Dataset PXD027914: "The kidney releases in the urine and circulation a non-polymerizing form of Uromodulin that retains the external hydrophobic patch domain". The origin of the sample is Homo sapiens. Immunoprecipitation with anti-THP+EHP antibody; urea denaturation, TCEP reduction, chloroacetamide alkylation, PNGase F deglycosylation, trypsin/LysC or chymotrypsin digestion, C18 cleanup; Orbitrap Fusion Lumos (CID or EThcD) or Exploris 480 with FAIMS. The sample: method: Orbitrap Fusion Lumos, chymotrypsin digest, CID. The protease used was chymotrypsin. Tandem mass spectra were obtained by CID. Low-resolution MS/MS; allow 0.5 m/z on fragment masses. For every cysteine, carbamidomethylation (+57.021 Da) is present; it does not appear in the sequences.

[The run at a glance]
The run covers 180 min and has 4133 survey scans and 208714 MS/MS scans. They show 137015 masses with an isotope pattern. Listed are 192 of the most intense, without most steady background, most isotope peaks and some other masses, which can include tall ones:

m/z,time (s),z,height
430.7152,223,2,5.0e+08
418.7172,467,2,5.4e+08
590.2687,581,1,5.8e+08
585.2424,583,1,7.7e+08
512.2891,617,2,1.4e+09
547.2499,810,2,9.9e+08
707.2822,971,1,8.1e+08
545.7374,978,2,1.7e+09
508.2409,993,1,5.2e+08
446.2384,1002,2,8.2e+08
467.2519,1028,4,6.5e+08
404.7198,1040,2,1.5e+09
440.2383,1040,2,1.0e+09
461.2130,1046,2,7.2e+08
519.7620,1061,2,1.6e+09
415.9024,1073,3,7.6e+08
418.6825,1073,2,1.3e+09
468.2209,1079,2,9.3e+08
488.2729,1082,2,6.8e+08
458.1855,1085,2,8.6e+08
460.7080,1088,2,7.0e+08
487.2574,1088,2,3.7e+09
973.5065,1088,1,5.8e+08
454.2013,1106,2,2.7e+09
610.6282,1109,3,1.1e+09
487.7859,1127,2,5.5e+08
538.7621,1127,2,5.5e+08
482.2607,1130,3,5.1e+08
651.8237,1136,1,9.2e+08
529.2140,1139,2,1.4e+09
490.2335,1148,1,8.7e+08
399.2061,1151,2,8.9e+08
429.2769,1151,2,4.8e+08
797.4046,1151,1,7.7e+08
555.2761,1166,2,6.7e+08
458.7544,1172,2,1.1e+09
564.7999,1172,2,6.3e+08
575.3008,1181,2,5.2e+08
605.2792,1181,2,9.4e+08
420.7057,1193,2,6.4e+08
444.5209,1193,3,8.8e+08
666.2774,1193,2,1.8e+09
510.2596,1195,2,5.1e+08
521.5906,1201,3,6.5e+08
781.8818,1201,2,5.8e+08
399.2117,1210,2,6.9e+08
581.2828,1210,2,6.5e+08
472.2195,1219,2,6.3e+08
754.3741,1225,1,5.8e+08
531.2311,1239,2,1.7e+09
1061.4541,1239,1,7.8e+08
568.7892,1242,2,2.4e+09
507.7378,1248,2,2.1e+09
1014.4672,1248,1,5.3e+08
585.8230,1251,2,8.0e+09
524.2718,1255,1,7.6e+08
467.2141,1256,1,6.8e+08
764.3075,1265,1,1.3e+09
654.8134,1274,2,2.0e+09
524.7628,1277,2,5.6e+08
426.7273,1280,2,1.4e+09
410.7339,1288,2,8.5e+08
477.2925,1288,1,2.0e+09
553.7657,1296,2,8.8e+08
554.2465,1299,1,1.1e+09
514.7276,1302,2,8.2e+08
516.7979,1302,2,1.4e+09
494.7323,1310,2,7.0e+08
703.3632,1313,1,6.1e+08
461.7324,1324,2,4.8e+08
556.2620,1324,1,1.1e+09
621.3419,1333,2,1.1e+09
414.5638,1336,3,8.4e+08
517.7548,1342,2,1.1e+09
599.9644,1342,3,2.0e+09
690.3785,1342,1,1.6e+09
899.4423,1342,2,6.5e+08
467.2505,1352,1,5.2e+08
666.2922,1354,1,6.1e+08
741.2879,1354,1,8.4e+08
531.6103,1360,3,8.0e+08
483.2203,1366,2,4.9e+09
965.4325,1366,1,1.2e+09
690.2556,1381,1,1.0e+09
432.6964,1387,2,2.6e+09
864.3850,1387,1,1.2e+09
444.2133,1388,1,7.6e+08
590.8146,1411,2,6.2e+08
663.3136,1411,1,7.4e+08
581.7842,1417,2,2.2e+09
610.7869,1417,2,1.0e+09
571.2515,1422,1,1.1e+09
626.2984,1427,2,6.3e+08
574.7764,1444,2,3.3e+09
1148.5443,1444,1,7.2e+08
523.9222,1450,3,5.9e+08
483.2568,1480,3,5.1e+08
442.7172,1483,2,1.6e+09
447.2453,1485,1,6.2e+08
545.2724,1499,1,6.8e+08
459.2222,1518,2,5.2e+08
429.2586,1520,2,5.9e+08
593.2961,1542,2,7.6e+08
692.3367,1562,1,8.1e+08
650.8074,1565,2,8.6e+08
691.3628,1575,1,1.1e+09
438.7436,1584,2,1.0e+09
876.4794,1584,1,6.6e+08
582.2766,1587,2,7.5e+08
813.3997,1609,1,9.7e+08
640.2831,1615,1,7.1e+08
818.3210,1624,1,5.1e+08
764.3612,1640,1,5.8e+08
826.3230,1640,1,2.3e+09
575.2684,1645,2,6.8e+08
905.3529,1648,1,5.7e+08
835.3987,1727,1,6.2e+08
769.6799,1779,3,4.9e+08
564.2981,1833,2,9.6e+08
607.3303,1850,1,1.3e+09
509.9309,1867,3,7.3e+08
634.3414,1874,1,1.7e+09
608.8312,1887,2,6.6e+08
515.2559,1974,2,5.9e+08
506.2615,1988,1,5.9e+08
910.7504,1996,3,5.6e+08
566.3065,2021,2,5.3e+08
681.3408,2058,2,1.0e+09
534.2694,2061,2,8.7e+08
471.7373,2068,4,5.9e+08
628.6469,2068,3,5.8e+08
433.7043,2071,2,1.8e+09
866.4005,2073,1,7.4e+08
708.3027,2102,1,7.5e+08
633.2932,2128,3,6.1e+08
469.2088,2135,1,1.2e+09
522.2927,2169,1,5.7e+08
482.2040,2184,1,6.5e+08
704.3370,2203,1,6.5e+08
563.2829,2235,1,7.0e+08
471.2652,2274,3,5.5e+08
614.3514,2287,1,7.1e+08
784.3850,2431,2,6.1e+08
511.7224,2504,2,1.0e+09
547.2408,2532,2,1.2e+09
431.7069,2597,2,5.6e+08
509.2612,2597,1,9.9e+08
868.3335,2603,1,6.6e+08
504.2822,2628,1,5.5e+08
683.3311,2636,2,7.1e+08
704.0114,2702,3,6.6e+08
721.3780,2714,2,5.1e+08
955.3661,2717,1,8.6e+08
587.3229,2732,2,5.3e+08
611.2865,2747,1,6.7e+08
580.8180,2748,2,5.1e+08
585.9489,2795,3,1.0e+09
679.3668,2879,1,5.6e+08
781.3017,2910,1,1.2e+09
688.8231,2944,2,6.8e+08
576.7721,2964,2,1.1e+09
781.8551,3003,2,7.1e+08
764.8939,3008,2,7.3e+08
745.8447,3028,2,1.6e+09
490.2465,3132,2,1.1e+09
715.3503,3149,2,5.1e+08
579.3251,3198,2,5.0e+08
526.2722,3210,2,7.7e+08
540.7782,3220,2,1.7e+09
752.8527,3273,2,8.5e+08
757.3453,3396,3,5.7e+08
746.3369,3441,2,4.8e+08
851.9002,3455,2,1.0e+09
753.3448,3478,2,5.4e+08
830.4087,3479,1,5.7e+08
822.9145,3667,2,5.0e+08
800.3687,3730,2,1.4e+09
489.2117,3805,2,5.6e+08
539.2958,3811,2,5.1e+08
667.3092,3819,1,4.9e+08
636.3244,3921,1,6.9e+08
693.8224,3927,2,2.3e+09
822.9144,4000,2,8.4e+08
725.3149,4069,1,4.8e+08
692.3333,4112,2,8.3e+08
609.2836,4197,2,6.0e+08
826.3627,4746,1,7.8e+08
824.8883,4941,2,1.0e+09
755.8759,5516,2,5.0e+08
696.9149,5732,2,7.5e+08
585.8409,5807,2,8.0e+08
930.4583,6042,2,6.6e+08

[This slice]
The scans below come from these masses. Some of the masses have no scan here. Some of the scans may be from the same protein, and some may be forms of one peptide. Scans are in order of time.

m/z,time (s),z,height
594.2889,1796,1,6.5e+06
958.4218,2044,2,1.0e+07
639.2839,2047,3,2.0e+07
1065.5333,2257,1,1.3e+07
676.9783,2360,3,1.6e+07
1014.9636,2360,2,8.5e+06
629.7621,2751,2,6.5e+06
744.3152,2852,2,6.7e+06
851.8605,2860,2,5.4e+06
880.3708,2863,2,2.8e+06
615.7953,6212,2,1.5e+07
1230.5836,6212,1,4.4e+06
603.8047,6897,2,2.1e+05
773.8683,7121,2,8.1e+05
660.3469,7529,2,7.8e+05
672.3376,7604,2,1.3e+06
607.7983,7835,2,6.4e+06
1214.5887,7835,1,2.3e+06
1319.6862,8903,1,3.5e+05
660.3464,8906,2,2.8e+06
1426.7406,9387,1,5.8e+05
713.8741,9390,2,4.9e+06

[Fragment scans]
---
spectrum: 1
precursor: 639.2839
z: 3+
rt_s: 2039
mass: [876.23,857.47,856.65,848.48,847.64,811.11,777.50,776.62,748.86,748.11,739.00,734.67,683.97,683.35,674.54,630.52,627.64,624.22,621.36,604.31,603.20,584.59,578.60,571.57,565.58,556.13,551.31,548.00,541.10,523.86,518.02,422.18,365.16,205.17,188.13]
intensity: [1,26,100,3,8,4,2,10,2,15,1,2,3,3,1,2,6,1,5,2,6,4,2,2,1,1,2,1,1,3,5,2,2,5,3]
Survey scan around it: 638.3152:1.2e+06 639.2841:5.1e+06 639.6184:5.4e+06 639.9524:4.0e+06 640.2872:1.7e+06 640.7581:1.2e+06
Labelled peaks: 205.17: y1 +W, 422.18: y3 +GC, 551.31: y4 +E, 683.35: b13 2+, 748.11: b14 2+ +E, 776.62: b15 2+ +G, 856.65: b16 2+ +C
Top candidate: RGSQTQSHPDLGTEGCW
ID confidence: high

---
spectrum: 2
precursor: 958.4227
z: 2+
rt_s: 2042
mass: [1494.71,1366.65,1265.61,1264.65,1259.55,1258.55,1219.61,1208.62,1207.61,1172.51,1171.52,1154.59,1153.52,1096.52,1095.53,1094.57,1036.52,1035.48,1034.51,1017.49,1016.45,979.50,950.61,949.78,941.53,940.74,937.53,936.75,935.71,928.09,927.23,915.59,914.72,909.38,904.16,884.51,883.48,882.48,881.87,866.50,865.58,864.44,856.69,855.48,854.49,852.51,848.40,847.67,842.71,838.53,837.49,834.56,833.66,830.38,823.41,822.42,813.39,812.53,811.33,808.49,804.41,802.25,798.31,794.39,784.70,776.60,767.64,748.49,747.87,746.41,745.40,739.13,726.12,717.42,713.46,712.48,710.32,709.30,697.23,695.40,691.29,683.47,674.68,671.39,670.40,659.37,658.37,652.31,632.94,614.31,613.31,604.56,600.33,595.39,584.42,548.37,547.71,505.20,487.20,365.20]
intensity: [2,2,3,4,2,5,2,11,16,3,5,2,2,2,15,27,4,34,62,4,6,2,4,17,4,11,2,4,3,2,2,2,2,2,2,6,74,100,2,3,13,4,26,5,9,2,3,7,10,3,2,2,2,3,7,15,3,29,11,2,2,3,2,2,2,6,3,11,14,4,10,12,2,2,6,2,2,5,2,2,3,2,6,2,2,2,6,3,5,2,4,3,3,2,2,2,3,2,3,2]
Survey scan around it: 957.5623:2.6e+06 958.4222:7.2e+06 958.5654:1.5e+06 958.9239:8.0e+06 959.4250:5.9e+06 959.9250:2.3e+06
Labelled peaks: 365.20: y2 +CW, 652.31: y5 +TEG, 709.30: y6 +G, 822.42: y7 +L, 1034.51: y9 +PD, 1171.52: y10 +H, 1258.55: y11 +S, 808.49: y14 2+ +QTQ, 658.37: b6, 745.40: b7 +S, 882.48: b8 +H, 979.50: b9 +P, 1094.57: b10 +D, 1207.61: b11 +L, 1264.65: b12 +G, 1494.71: b14 +TE, 747.87: b14 2+, 856.69: b16 2+ +GC, 691.29: y6-H2O, 804.41: y7-H2O, 1016.45: y9-H2O, 864.44: b8-H2O, 865.58: b8-NH3, 717.42: a7, 854.49: a8, 949.78: precursor-H2O 2+, 659.37: b6 13C, 710.32: y6 13C, 746.41: b7 13C, 823.41: y7 13C, 866.50: b8-NH3 13C, 1017.49: y9-H2O 13C, 1035.48: y9 13C, 1095.53: b10 13C, 1172.51: y10 13C, 1208.62: b11 13C, 1259.55: y11 13C, 1265.61: b12 13C
Top candidate: RGSQTQSHPDLGTEGCW
ID confidence: very high

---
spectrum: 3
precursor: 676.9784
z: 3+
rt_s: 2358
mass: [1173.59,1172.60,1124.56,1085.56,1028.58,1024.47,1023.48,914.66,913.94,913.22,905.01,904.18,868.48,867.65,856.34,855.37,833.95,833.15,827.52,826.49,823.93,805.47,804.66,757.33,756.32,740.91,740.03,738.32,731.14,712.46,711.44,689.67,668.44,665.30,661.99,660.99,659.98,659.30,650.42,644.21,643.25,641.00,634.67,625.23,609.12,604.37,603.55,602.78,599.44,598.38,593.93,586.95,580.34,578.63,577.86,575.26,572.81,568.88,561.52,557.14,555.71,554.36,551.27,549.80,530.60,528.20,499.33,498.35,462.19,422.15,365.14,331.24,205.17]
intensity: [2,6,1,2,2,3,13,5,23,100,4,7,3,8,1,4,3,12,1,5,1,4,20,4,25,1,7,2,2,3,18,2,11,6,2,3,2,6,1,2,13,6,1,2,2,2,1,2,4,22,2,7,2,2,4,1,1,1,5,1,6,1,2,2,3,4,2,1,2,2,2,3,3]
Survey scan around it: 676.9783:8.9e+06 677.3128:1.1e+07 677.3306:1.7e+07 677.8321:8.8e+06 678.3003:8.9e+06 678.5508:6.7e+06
Against scan 2, the neutral mass is about 113.08 Da heavier. Recurring here: that scan's y2. Shifted by that mass, divided by the ion's charge: that scan's b14 2+ to 804.66 (b15 2+ here), b16 2+ to 913.22 (b17 2+ here).
Labelled peaks: 205.17: y1 +W, 365.14: y2 +C, 422.15: y3 +G, 643.25: b6, 604.37: b11 2+, 660.99: b12 2+ +L, 740.03: b14 2+ +GT, 804.66: b15 2+ +E, 833.15: b16 2+ +G, 913.22: b17 2+ +C, 644.21: b6 13C
Top candidate: LRGSQTQSHPDLGTEGCW
ID confidence: very high

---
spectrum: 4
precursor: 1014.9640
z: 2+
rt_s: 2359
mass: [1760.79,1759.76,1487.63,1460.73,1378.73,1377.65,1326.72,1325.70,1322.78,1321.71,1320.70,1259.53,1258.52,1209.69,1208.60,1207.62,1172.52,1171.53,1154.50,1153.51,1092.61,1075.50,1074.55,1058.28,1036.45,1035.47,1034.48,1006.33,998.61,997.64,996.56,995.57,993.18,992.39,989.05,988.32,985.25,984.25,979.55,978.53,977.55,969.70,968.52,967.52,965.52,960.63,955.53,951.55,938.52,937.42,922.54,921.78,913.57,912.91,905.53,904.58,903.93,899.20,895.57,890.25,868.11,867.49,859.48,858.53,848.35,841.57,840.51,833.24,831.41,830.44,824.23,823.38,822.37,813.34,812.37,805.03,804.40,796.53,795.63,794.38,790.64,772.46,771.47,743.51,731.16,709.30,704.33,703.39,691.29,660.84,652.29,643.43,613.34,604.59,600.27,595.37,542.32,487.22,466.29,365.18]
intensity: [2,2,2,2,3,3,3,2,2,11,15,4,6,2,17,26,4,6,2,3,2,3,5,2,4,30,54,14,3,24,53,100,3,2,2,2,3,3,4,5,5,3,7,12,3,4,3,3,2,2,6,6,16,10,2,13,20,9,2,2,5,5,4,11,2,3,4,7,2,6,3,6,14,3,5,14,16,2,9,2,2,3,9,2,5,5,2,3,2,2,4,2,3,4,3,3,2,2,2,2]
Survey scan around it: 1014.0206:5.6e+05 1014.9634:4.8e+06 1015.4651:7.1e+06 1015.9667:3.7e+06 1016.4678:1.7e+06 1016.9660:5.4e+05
The same neutral mass as scan 3, at another charge and at about the same time. The peaks in common include scan 3's b6, b17 2+ and y2.
Labelled peaks: 365.18: y2 +CW, 652.29: y5 +TEG, 709.30: y6 +G, 822.37: y7 +L, 937.42: y8 +D, 1034.48: y9 +P, 1171.53: y10 +H, 1258.52: y11 +S, 542.32: b5, 643.43: b6 +T, 771.47: b7 +Q, 858.53: b8 +S, 995.57: b9 +H, 1092.61: b10 +P, 1207.62: b11 +D, 1320.70: b12 +L, 1377.65: b13 +G, 912.91: b17 2+, 691.29: y6-H2O, 1153.51: y10-H2O, 840.51: b8-H2O, 977.55: b9-H2O, 978.53: b9-NH3, 1074.55: b10-H2O, 1460.73: b14-H2O, 795.63: b15-H2O 2+, 903.93: b17-H2O 2+, 830.44: a8, 967.52: a9, 804.40: y7-H2O or b15 2+, 1006.33: precursor-H2O 2+, 772.46: b7 13C, 823.38: y7 13C, 859.48: b8 13C, 979.55: b9-NH3 13C, 996.56: b9 13C, 1035.47: y9 13C, 1154.50: y10-H2O 13C, 1172.52: y10 13C, 1208.60: b11 13C, 1259.53: y11 13C, 1321.71: b12 13C, 1378.73: b13 13C
Top candidate: LRGSQTQSHPDLGTEGCW
ID confidence: very high

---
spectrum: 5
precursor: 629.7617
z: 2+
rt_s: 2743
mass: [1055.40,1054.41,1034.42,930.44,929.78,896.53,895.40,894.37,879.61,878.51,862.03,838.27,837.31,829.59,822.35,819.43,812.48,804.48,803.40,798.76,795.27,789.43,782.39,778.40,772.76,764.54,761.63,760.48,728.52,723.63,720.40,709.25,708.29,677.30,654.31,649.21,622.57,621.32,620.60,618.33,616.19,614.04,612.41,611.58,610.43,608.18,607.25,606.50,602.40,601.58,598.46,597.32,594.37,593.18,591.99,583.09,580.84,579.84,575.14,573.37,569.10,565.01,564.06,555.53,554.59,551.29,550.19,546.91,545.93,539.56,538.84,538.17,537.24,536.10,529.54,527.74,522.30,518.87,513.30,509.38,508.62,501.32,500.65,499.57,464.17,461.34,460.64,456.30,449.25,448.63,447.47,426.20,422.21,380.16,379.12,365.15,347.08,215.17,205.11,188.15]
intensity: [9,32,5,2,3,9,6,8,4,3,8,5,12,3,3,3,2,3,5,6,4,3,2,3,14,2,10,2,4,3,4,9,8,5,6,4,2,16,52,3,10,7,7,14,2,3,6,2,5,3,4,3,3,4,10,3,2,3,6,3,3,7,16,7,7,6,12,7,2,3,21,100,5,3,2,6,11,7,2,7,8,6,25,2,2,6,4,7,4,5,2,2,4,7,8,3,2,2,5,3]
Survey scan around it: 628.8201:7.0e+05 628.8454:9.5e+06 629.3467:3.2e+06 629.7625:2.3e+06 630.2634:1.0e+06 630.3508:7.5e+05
Compared with scan 2, the neutral mass is about 657.32 Da lighter. Shared peaks include that scan's y2, y6, y7 and y9. Moved by the same mass: that scan's b11 to 550.19 (b5 here), b12 to 607.25 (b6 here), b14 to 837.31 (b8 here).
Labelled peaks: 205.11: y1 +W, 365.15: y2 +C, 422.21: y3 +G, 709.25: y6 +GTE, 822.35: y7 +L, 1034.42: y9 +PD, 550.19: b5, 607.25: b6 +G, 708.29: b7 +T, 837.31: b8 +E, 894.37: b9 +G, 1054.41: b10 +C, 347.08: y2-H2O, 620.60: precursor-H2O 2+, 838.27: b8 13C, 1055.40: b10 13C
Top candidate: SHPDLGTEGCW
ID confidence: very high

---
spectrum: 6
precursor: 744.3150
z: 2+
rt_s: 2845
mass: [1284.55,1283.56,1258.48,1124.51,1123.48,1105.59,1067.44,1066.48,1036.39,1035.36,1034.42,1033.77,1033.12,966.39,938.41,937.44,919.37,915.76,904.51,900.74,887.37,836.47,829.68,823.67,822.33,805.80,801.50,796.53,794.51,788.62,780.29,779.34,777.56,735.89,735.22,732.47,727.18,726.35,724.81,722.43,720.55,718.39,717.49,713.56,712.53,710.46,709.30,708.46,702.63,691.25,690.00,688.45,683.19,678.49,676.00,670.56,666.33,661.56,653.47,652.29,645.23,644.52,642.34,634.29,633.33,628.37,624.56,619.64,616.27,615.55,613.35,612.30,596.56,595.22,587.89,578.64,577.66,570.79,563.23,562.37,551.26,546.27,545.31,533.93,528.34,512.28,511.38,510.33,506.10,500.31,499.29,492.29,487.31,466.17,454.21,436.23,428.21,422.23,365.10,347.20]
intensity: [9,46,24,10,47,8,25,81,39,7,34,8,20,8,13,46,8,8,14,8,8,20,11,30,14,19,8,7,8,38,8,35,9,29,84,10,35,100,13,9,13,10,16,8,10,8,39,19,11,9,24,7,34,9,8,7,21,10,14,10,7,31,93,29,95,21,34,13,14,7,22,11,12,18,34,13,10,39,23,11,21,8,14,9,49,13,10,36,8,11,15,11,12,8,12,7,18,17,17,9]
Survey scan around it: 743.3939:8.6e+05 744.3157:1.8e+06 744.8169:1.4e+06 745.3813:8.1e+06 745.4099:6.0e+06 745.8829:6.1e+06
Relative to scan 5, this peptide measures about 229.11 Da heavier. Shared peaks include that scan's y2, y3, y6, y7 and y9. Shifted by that mass: that scan's b5 to 779.34 (b7 here), b6 to 836.47 (b8 here), b8 to 1066.48 (b10 here), b9 to 1123.48 (b11 here), b10 to 1283.56 (b12 here).
Labelled peaks: 365.10: y2 +CW, 422.23: y3 +G, 652.29: y5 +TE, 709.30: y6 +G, 822.33: y7 +L, 1034.42: y9 +PD, 1258.48: y11 +SH, 454.21: b4, 666.33: b6 +PD, 779.34: b7 +L, 836.47: b8 +G, 1066.48: b10 +TE, 1123.48: b11 +G, 1283.56: b12 +C, 642.34: b12 2+, 436.23: b4-H2O, 1105.59: b11-H2O, 551.26: b5 or y4, 937.44: y8 or b9, 735.22: precursor-H2O 2+, 710.46: y6 13C, 780.29: b7 13C, 1035.36: y9 13C, 1067.44: b10 13C, 1124.51: b11 13C, 1284.55: b12 13C
Top candidate: TQSHPDLGTEGCW
ID confidence: very high

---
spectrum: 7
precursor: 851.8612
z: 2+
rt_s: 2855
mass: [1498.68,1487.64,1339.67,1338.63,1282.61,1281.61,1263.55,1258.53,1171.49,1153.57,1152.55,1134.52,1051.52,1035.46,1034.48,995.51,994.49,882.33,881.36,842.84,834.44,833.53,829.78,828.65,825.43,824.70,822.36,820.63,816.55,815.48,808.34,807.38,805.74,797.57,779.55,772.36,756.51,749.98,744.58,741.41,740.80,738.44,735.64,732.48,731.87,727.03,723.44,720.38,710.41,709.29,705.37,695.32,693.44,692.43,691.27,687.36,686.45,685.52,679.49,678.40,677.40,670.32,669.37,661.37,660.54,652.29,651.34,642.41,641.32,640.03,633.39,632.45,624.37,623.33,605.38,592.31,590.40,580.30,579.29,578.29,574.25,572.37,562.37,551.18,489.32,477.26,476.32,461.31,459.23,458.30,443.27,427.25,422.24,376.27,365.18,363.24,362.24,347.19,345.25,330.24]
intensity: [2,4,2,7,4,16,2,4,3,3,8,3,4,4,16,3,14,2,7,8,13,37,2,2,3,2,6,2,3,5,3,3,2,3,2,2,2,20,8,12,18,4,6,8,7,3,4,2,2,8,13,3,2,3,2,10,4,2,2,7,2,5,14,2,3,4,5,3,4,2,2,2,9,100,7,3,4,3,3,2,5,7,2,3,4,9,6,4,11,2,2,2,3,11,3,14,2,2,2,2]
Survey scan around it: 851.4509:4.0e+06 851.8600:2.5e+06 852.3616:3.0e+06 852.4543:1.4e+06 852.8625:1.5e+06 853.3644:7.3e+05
Relative to scan 1, this peptide measures about 213.12 Da lighter. The peaks in common include scan 1's y3 and y4. Moved by the same mass, divided by the ion's charge: that scan's b16 2+ to 749.98 (b14 2+ here).
Labelled peaks: 365.18: y2 +CW, 422.24: y3 +G, 551.18: y4 +E, 709.29: y6 +GT, 822.36: y7 +L, 1034.48: y9 +PD, 1171.49: y10 +H, 1258.53: y11 +S, 1487.64: y13 +TQ, 744.58: y13 2+, 669.37: b6, 881.36: b8 +PD, 994.49: b9 +L, 1051.52: b10 +G, 1152.55: b11 +T, 1281.61: b12 +E, 1338.63: b13 +G, 1498.68: b14 +C, 749.98: b14 2+, 347.19: y2-H2O, 691.27: y6-H2O, 427.25: b4-H2O, 651.34: b6-H2O, 1134.52: b11-H2O, 1263.55: b12-H2O, 740.80: b14-H2O 2+, 641.32: a6, 842.84: precursor-H2O 2+, 670.32: b6 13C, 710.41: y6 13C, 882.33: b8 13C, 995.51: b9 13C, 1035.46: y9 13C, 1282.61: b12 13C, 1339.67: b13 13C
Top candidate: SQTQSHPDLGTEGCW
ID confidence: very high

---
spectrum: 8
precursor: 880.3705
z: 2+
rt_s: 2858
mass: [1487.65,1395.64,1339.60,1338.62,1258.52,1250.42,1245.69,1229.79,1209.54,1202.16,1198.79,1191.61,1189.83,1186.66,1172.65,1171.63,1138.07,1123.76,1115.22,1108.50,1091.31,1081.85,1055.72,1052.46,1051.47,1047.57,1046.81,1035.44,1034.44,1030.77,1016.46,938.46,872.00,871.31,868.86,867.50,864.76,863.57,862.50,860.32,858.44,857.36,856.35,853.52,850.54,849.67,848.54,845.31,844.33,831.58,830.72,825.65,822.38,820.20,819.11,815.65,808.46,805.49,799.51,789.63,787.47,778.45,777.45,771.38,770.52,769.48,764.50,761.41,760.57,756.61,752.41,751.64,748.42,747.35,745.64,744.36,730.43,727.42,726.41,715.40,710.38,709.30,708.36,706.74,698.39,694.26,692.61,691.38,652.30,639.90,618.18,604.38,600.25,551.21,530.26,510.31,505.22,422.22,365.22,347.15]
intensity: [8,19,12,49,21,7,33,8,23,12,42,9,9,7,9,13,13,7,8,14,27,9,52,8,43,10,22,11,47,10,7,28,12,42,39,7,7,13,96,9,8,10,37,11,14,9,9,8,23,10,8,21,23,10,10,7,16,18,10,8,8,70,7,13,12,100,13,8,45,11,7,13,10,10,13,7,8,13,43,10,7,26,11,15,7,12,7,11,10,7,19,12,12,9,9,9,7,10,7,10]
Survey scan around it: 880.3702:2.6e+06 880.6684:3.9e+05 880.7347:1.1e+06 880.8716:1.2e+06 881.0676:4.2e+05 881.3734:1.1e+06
Against scan 7, this peptide measures about 57.02 Da heavier. Shared peaks include that scan's y3, y4, y7, y9, y10, y11, y13 and y13 2+. Shifted by that mass: scan 7's b6 to 726.41 (b7 here), b8 to 938.46 (b9 here), b9 to 1051.47 (b10 here), b10 to 1108.50 (b11 here), b11 to 1209.54 (b12 here).
Labelled peaks: 365.22: y2 +CW, 422.22: y3 +G, 551.21: y4 +E, 652.30: y5 +T, 822.38: y7 +LG, 1034.44: y9 +PD, 1171.63: y10 +H, 1258.52: y11 +S, 1487.65: y13 +TQ, 744.36: y13 2+, 808.46: y14 2+ +Q, 726.41: b7, 938.46: b9 +PD, 1051.47: b10 +L, 1108.50: b11 +G, 1209.54: b12 +T, 1338.62: b13 +E, 1395.64: b14 +G, 778.45: b15 2+ +C, 347.15: y2-H2O, 1016.46: y9-H2O, 708.36: b7-H2O, 1191.61: b12-H2O, 698.39: a7, 709.30: y6 or b7-NH3, 871.31: precursor-H2O 2+, 727.42: b7 13C, 1035.44: y9 13C, 1052.46: b10 13C, 1172.65: y10 13C, 1339.60: b13 13C
Top candidate: GSQTQSHPDLGTEGCW
ID confidence: very high

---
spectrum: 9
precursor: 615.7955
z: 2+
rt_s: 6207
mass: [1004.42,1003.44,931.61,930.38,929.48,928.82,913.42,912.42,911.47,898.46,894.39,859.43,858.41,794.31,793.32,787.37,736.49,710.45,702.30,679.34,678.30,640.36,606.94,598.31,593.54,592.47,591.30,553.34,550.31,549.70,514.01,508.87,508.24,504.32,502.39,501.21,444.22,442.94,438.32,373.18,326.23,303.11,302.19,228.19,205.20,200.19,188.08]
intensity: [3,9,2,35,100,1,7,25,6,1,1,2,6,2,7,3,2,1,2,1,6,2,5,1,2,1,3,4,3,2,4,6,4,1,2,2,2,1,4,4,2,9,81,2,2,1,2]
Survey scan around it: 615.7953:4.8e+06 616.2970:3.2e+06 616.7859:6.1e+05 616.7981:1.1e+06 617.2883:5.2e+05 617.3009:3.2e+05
Labelled peaks: 205.20: y1 +W, 302.19: y2 +P, 373.18: y3 +A, 444.22: y4 +A, 591.30: y5 +M(ox), 678.30: y6 +S, 793.32: y7 +D, 1003.44: y9 +PL, 228.19: b2 +NL, 438.32: b4 +PL, 553.34: b5 +D, 640.36: b6 +S, 787.37: b7 +M(ox), 858.41: b8 +A, 929.48: b9 +A, 188.08: y1-NH3, 911.47: b9-H2O, 912.42: b9-NH3, 200.19: a2, 606.94: precursor-H2O 2+, 592.47: y5 13C, 679.34: y6 13C, 794.31: y7 13C, 859.43: b8 13C, 913.42: b9-NH3 13C, 930.38: b9 13C, 1004.42: y9 13C
Top candidate: NLPLDSM(ox)AAPW
ID confidence: very high

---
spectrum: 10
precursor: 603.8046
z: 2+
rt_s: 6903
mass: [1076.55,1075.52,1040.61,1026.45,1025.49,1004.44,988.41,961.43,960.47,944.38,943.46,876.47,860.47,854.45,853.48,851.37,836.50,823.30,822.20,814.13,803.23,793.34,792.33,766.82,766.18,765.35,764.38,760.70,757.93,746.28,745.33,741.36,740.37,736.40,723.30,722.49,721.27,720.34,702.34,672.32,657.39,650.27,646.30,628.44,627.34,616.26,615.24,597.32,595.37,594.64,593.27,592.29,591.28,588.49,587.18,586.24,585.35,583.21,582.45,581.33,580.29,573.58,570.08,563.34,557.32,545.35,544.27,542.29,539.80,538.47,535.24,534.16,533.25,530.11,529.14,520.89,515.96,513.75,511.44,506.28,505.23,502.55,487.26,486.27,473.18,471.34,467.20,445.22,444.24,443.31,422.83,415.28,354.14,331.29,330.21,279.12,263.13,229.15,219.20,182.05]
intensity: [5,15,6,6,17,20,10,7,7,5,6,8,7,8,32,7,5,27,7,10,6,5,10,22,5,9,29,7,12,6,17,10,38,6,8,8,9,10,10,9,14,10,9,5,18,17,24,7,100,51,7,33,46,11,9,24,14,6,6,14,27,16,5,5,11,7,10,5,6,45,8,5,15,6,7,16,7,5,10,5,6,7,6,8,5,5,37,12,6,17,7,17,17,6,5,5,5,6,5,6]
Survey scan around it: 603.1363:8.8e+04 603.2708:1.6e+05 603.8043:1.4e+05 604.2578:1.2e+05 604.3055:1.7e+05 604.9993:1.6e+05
Labelled peaks: 182.05: y1 +Y, 354.14: y3 +GD, 467.20: y4 +L, 580.29: y5 +I, 736.40: y7 +GV, 851.37: y8 +D, 471.34: b5, 627.34: b7 +GV, 740.37: b8 +I, 853.48: b9 +L, 1025.49: b11 +GD, 279.12: y2-H2O, 723.30: b8-NH3, 836.50: b9-NH3, 443.31: a5, 594.64: precursor-H2O 2+, 581.33: y5 13C, 628.44: b7 13C, 741.36: b8 13C, 854.45: b9 13C, 1026.45: b11 13C
Top candidate: NGALDGVILGDY
ID confidence: very high

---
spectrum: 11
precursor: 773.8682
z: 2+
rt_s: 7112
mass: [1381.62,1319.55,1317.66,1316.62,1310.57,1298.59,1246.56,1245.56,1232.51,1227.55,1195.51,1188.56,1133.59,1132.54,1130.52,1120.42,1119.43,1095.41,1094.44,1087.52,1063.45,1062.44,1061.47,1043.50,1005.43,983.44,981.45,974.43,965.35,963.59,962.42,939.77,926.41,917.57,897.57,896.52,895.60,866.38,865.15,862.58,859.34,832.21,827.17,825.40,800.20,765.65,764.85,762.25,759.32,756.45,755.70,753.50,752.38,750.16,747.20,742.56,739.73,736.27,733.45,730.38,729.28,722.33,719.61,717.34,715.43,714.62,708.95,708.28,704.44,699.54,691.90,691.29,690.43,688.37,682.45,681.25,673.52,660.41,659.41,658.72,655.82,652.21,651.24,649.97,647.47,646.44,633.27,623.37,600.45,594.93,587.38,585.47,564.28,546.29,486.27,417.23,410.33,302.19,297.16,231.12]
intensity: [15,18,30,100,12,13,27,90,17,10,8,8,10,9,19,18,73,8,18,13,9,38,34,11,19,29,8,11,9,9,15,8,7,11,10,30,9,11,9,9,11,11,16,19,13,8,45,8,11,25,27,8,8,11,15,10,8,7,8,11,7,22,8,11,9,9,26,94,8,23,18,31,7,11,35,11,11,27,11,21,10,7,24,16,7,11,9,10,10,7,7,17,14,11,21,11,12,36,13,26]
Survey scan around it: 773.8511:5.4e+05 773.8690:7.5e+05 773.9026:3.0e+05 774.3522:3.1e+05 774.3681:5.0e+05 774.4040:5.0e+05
Labelled peaks: 302.19: y3 +APD, 486.27: y5 +AI, 585.47: y6 +V, 896.52: y9 +PDV, 1316.62: y13, 651.24: b6, 962.42: b9 +PDV, 1061.47: b10 +V, 1132.54: b11 +A, 1245.56: b12 +I, 633.27: b6-H2O, 730.38: b7-H2O, 1227.55: b12-H2O, 231.12: y2 or b2, 1043.50: y10 or b10-H2O, 1298.59: b13-H2O or y13-H2O, 764.85: precursor-H2O 2+, 652.21: b6 13C, 897.57: y9 13C, 963.59: b9 13C, 1246.56: b12 13C, 1317.66: y13 13C
Top candidate: ETGDTFPDVVAIAPD
ID confidence: very high

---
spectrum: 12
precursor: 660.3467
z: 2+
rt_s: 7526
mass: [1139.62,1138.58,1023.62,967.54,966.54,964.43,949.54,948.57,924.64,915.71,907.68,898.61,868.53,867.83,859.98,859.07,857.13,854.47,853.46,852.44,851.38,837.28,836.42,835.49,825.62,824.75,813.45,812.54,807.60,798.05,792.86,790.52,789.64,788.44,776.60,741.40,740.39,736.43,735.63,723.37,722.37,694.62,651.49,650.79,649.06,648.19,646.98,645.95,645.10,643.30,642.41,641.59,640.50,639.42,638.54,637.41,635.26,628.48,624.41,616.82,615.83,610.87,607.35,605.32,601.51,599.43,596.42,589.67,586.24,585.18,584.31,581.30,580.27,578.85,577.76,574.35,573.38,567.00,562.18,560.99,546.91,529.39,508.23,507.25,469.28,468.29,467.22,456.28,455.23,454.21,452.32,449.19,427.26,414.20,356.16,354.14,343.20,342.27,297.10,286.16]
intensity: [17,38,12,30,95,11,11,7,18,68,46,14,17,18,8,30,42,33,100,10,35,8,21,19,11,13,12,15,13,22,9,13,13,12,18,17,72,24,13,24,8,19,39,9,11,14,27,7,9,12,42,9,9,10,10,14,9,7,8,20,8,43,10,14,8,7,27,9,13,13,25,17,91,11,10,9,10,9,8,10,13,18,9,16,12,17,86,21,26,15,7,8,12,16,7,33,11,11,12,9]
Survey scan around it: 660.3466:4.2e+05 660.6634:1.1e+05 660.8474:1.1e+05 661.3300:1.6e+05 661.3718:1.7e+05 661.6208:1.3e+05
Compared with scan 10, this peptide measures about 113.08 Da heavier. Recurring here: that scan's y3, y4, y5, y7 and y8. Shifted by that mass: that scan's b5 to 584.31 (b6 here), b7 to 740.39 (b8 here), b8 to 853.46 (b9 here), b9 to 966.54 (b10 here), b11 to 1138.58 (b12 here).
Labelled peaks: 297.10: y2 +DY, 354.14: y3 +G, 467.22: y4 +L, 580.27: y5 +I, 736.43: y7 +GV, 851.38: y8 +D, 964.43: y9 +L, 356.16: b4, 469.28: b5 +L, 584.31: b6 +D, 740.39: b8 +GV, 853.46: b9 +I, 966.54: b10 +L, 1023.62: b11 +G, 1138.58: b12 +D, 449.19: y4-H2O, 452.32: b5-NH3, 722.37: b8-H2O, 723.37: b8-NH3, 835.49: b9-H2O, 836.42: b9-NH3, 948.57: b10-H2O, 949.54: b10-NH3, 651.49: precursor-H2O 2+, 468.29: y4 13C, 581.30: y5 13C, 741.40: b8 13C, 837.28: b9-NH3 13C, 852.44: y8 13C, 854.47: b9 13C, 967.54: b10 13C, 1139.62: b12 13C
Top candidate: LNGALDGVILGDY
ID confidence: very high

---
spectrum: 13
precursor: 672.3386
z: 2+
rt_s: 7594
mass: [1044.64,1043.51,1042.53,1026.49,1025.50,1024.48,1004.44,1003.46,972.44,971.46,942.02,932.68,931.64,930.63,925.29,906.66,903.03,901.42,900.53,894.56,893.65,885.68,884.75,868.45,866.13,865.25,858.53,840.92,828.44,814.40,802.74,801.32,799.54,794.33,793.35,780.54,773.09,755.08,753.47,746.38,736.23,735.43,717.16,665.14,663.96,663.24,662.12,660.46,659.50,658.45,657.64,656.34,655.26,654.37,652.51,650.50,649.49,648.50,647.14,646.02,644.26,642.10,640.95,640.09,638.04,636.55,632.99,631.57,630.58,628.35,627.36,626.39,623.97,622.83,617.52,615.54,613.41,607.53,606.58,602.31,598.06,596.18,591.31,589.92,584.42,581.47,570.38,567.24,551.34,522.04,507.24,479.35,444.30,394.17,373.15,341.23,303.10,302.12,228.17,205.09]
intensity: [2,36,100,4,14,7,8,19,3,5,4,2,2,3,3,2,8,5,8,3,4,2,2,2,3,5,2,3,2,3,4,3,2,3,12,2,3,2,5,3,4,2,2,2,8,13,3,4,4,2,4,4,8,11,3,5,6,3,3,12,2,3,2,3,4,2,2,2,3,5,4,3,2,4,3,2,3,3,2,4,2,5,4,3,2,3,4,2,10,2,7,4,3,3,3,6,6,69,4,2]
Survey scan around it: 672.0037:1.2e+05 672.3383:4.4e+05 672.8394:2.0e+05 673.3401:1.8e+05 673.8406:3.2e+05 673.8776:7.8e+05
Relative to scan 9, the neutral mass is about 113.09 Da heavier. Recurring here: scan 9's y1, y2, y3, y4, y5, y7 and y9. Shifted by that mass: scan 9's b2 to 341.23 (b3 here), b4 to 551.34 (b5 here), b6 to 753.47 (b7 here), b7 to 900.53 (b8 here), b8 to 971.46 (b9 here).
Labelled peaks: 205.09: y1 +W, 302.12: y2 +P, 373.15: y3 +A, 444.30: y4 +A, 591.31: y5 +M(ox), 793.35: y7 +DS, 1003.46: y9 +PL, 228.17: b2 +IN, 341.23: b3 +L, 551.34: b5 +PL, 753.47: b7 +DS, 900.53: b8 +M(ox), 971.46: b9 +A, 1042.53: b10 +A, 735.43: b7-H2O, 1024.48: b10-H2O, 1025.50: b10-NH3, 663.24: precursor-H2O 2+, 794.33: y7 13C, 901.42: b8 13C, 972.44: b9 13C, 1004.44: y9 13C, 1026.49: b10-NH3 13C, 1043.51: b10 13C
Top candidate: INLPLDSM(ox)AAPW
ID confidence: very high

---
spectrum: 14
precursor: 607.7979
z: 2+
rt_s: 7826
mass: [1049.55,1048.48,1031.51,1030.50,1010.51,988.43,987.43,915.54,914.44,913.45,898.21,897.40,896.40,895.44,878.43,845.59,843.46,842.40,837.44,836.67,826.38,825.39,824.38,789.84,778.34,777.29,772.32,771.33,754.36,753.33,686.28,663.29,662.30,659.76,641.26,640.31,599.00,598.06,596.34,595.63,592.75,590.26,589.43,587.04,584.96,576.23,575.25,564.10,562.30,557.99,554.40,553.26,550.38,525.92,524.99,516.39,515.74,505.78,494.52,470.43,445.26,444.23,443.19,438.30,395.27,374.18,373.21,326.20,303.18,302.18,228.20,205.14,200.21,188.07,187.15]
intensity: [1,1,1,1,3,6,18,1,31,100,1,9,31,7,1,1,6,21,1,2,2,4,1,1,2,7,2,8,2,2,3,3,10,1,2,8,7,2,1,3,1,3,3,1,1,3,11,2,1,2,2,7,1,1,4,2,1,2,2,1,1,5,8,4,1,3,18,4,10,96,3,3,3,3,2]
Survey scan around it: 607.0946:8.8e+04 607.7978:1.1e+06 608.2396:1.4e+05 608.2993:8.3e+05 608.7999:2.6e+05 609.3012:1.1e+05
Compared with scan 9, this peptide measures about 16.00 Da lighter. Shared peaks include scan 9's b2, b4, b5, b6, y1, y2, y3 and y4. Shifted by that mass: that scan's b7 to 771.33, b8 to 842.40, b9 to 913.45, y5 to 575.25, y6 to 662.30.
Labelled peaks: 205.14: y1 +W, 302.18: y2 +P, 373.21: y3 +A, 444.23: y4 +A, 575.25: y5 +M, 662.30: y6 +S, 777.29: y7 +D, 987.43: y9 +PL, 228.20: b2 +NL, 438.30: b4 +PL, 553.26: b5 +D, 640.31: b6 +S, 771.33: b7 +M, 842.40: b8 +A, 913.45: b9 +A, 1010.51: b10 +P, 187.15: y1-H2O, 188.07: y1-NH3, 753.33: b7-H2O, 825.39: b8-NH3, 895.44: b9-H2O, 896.40: b9-NH3, 200.21: a2, 374.18: y3 13C, 445.26: y4 13C, 554.40: b5 13C, 576.23: y5 13C, 641.26: b6 13C, 663.29: y6 13C, 772.32: b7 13C, 778.34: y7 13C, 826.38: b8-NH3 13C, 843.46: b8 13C, 897.40: b9-NH3 13C, 914.44: b9 13C, 988.43: y9 13C
Top candidate: NLPLDSMAAPW
ID confidence: very high

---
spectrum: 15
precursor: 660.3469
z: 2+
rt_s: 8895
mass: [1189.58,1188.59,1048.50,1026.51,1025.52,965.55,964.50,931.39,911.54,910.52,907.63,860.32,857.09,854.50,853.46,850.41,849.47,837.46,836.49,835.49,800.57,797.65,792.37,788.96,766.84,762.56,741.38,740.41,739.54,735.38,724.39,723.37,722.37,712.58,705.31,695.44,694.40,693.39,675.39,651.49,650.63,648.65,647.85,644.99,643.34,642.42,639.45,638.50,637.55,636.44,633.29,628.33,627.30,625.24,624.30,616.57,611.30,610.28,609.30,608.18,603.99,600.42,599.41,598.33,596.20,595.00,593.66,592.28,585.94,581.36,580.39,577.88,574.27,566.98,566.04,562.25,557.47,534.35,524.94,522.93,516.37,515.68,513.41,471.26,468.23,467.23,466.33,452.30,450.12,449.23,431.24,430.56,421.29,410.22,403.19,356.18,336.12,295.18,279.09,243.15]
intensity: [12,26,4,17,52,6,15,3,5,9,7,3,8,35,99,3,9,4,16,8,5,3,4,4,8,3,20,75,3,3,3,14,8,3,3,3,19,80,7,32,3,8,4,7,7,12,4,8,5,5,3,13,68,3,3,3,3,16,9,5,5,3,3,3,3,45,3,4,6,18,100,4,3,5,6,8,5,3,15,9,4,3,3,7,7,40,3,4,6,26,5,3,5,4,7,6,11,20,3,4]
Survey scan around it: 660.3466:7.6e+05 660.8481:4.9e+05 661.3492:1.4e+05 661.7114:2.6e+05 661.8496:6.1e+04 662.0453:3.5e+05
Against scan 10, this peptide measures about 113.08 Da heavier. The peaks in common include scan 10's b5, b7, b8, b9 and b11. Shifted by that mass: that scan's y1 to 295.18 (y2 here), y3 to 467.23 (y4 here), y4 to 580.39 (y5 here), y5 to 693.39 (y6 here), y7 to 849.47 (y8 here).
Labelled peaks: 295.18: y2 +YL, 410.22: y3 +D, 467.23: y4 +G, 580.39: y5 +L, 693.39: y6 +I, 792.37: y7 +V, 849.47: y8 +G, 964.50: y9 +D, 243.15: b3 +NGA, 356.18: b4 +L, 471.26: b5 +D, 627.30: b7 +GV, 740.41: b8 +I, 853.46: b9 +L, 910.52: b10 +G, 1025.52: b11 +D, 1188.59: b12 +Y, 449.23: y4-H2O, 562.25: y5-H2O, 675.39: y6-H2O, 609.30: b7-H2O, 610.28: b7-NH3, 722.37: b8-H2O, 723.37: b8-NH3, 835.49: b9-H2O, 836.49: b9-NH3, 651.49: precursor-H2O 2+, 450.12: y4-H2O 13C, 468.23: y4 13C, 581.36: y5 13C, 611.30: b7-NH3 13C, 628.33: b7 13C, 694.40: y6 13C, 724.39: b8-NH3 13C, 741.38: b8 13C, 837.46: b9-NH3 13C, 850.41: y8 13C, 854.50: b9 13C, 911.54: b10 13C, 965.55: y9 13C, 1026.51: b11 13C, 1189.58: b12 13C
Top candidate: NGALDGVILGDYL
ID confidence: very high

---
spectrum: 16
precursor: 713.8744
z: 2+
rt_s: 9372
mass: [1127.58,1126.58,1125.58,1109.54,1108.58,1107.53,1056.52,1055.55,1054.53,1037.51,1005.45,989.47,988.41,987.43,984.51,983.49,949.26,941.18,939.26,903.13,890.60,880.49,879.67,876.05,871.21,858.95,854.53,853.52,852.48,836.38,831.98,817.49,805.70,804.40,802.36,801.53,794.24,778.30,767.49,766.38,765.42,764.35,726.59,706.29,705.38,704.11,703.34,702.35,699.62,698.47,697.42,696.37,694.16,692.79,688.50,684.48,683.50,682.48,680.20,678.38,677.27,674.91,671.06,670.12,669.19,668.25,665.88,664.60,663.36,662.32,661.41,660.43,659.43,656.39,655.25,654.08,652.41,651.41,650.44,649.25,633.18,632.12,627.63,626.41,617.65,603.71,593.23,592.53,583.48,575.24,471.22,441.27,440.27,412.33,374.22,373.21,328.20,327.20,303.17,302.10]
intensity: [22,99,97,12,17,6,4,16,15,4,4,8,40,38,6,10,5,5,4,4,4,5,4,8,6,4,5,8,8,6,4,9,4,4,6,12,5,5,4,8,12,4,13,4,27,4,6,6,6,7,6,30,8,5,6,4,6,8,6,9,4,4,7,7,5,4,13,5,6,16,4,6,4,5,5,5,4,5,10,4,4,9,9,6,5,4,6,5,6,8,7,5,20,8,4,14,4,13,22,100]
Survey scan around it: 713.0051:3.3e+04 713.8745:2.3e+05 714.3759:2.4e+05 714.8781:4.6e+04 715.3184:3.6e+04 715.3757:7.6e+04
Relative to scan 14, this peptide measures about 212.15 Da heavier. Recurring here: scan 14's y2, y3, y5, y6 and y9. Moved by the same mass: that scan's b2 to 440.27 (b4 here), b4 to 650.44 (b6 here), b5 to 765.42 (b7 here), b6 to 852.48 (b8 here), b7 to 983.49 (b9 here).
Labelled peaks: 302.10: y2 +PW, 373.21: y3 +A, 575.24: y5 +MA, 662.32: y6 +S, 987.43: y9 +PLD, 327.20: b3 +VIN, 440.27: b4 +L, 650.44: b6 +PL, 765.42: b7 +D, 852.48: b8 +S, 983.49: b9 +M, 1054.53: b10 +A, 1125.58: b11 +A, 1037.51: b10-NH3, 1107.53: b11-H2O, 1108.58: b11-NH3, 412.33: a4, 374.22: y3 13C, 441.27: b4 13C, 651.41: b6 13C, 663.36: y6 13C, 984.51: b9 13C, 1109.54: b11-NH3 13C
Top candidate: VINLPLDSMAAPW
ID confidence: very high

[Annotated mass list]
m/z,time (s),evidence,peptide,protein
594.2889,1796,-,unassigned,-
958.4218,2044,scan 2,RGSQTQSHPDLGTEGCW,PGLYRP2
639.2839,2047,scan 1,RGSQTQSHPDLGTEGCW,PGLYRP2
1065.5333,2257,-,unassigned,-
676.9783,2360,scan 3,LRGSQTQSHPDLGTEGCW,PGLYRP2
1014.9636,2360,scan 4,LRGSQTQSHPDLGTEGCW,PGLYRP2
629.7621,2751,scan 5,SHPDLGTEGCW,PGLYRP2
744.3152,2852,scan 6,TQSHPDLGTEGCW,PGLYRP2
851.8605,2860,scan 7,SQTQSHPDLGTEGCW,PGLYRP2
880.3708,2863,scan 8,GSQTQSHPDLGTEGCW,PGLYRP2
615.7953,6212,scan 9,NLPLDSM(ox)AAPW,PGLYRP2
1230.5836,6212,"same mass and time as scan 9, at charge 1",NLPLDSM(ox)AAPW,PGLYRP2
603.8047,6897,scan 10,NGALDGVILGDY,PGLYRP2
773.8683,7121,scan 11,ETGDTFPDVVAIAPD,PGLYRP2
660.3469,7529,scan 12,LNGALDGVILGDY,PGLYRP2
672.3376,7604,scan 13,INLPLDSM(ox)AAPW,PGLYRP2
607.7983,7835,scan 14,NLPLDSMAAPW,PGLYRP2
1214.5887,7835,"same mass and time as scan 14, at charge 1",NLPLDSMAAPW,PGLYRP2
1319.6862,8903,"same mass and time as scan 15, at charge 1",NGALDGVILGDYL,PGLYRP2
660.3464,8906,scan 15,NGALDGVILGDYL,PGLYRP2
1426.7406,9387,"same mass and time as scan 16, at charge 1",VINLPLDSMAAPW,PGLYRP2
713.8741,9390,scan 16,VINLPLDSMAAPW,PGLYRP2

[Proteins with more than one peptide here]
- Scans 1, 2, 3, 4, 5, 6, 7, 8, 9, 10, 11, 12, 13, 14, 15 and 16: 13 peptides of N-acetylmuramoyl-L-alanine amidase (PGLYRP2, Q96PD5). These scans cover residues 137-164, 232-249 and 273-286 of its 576 residues.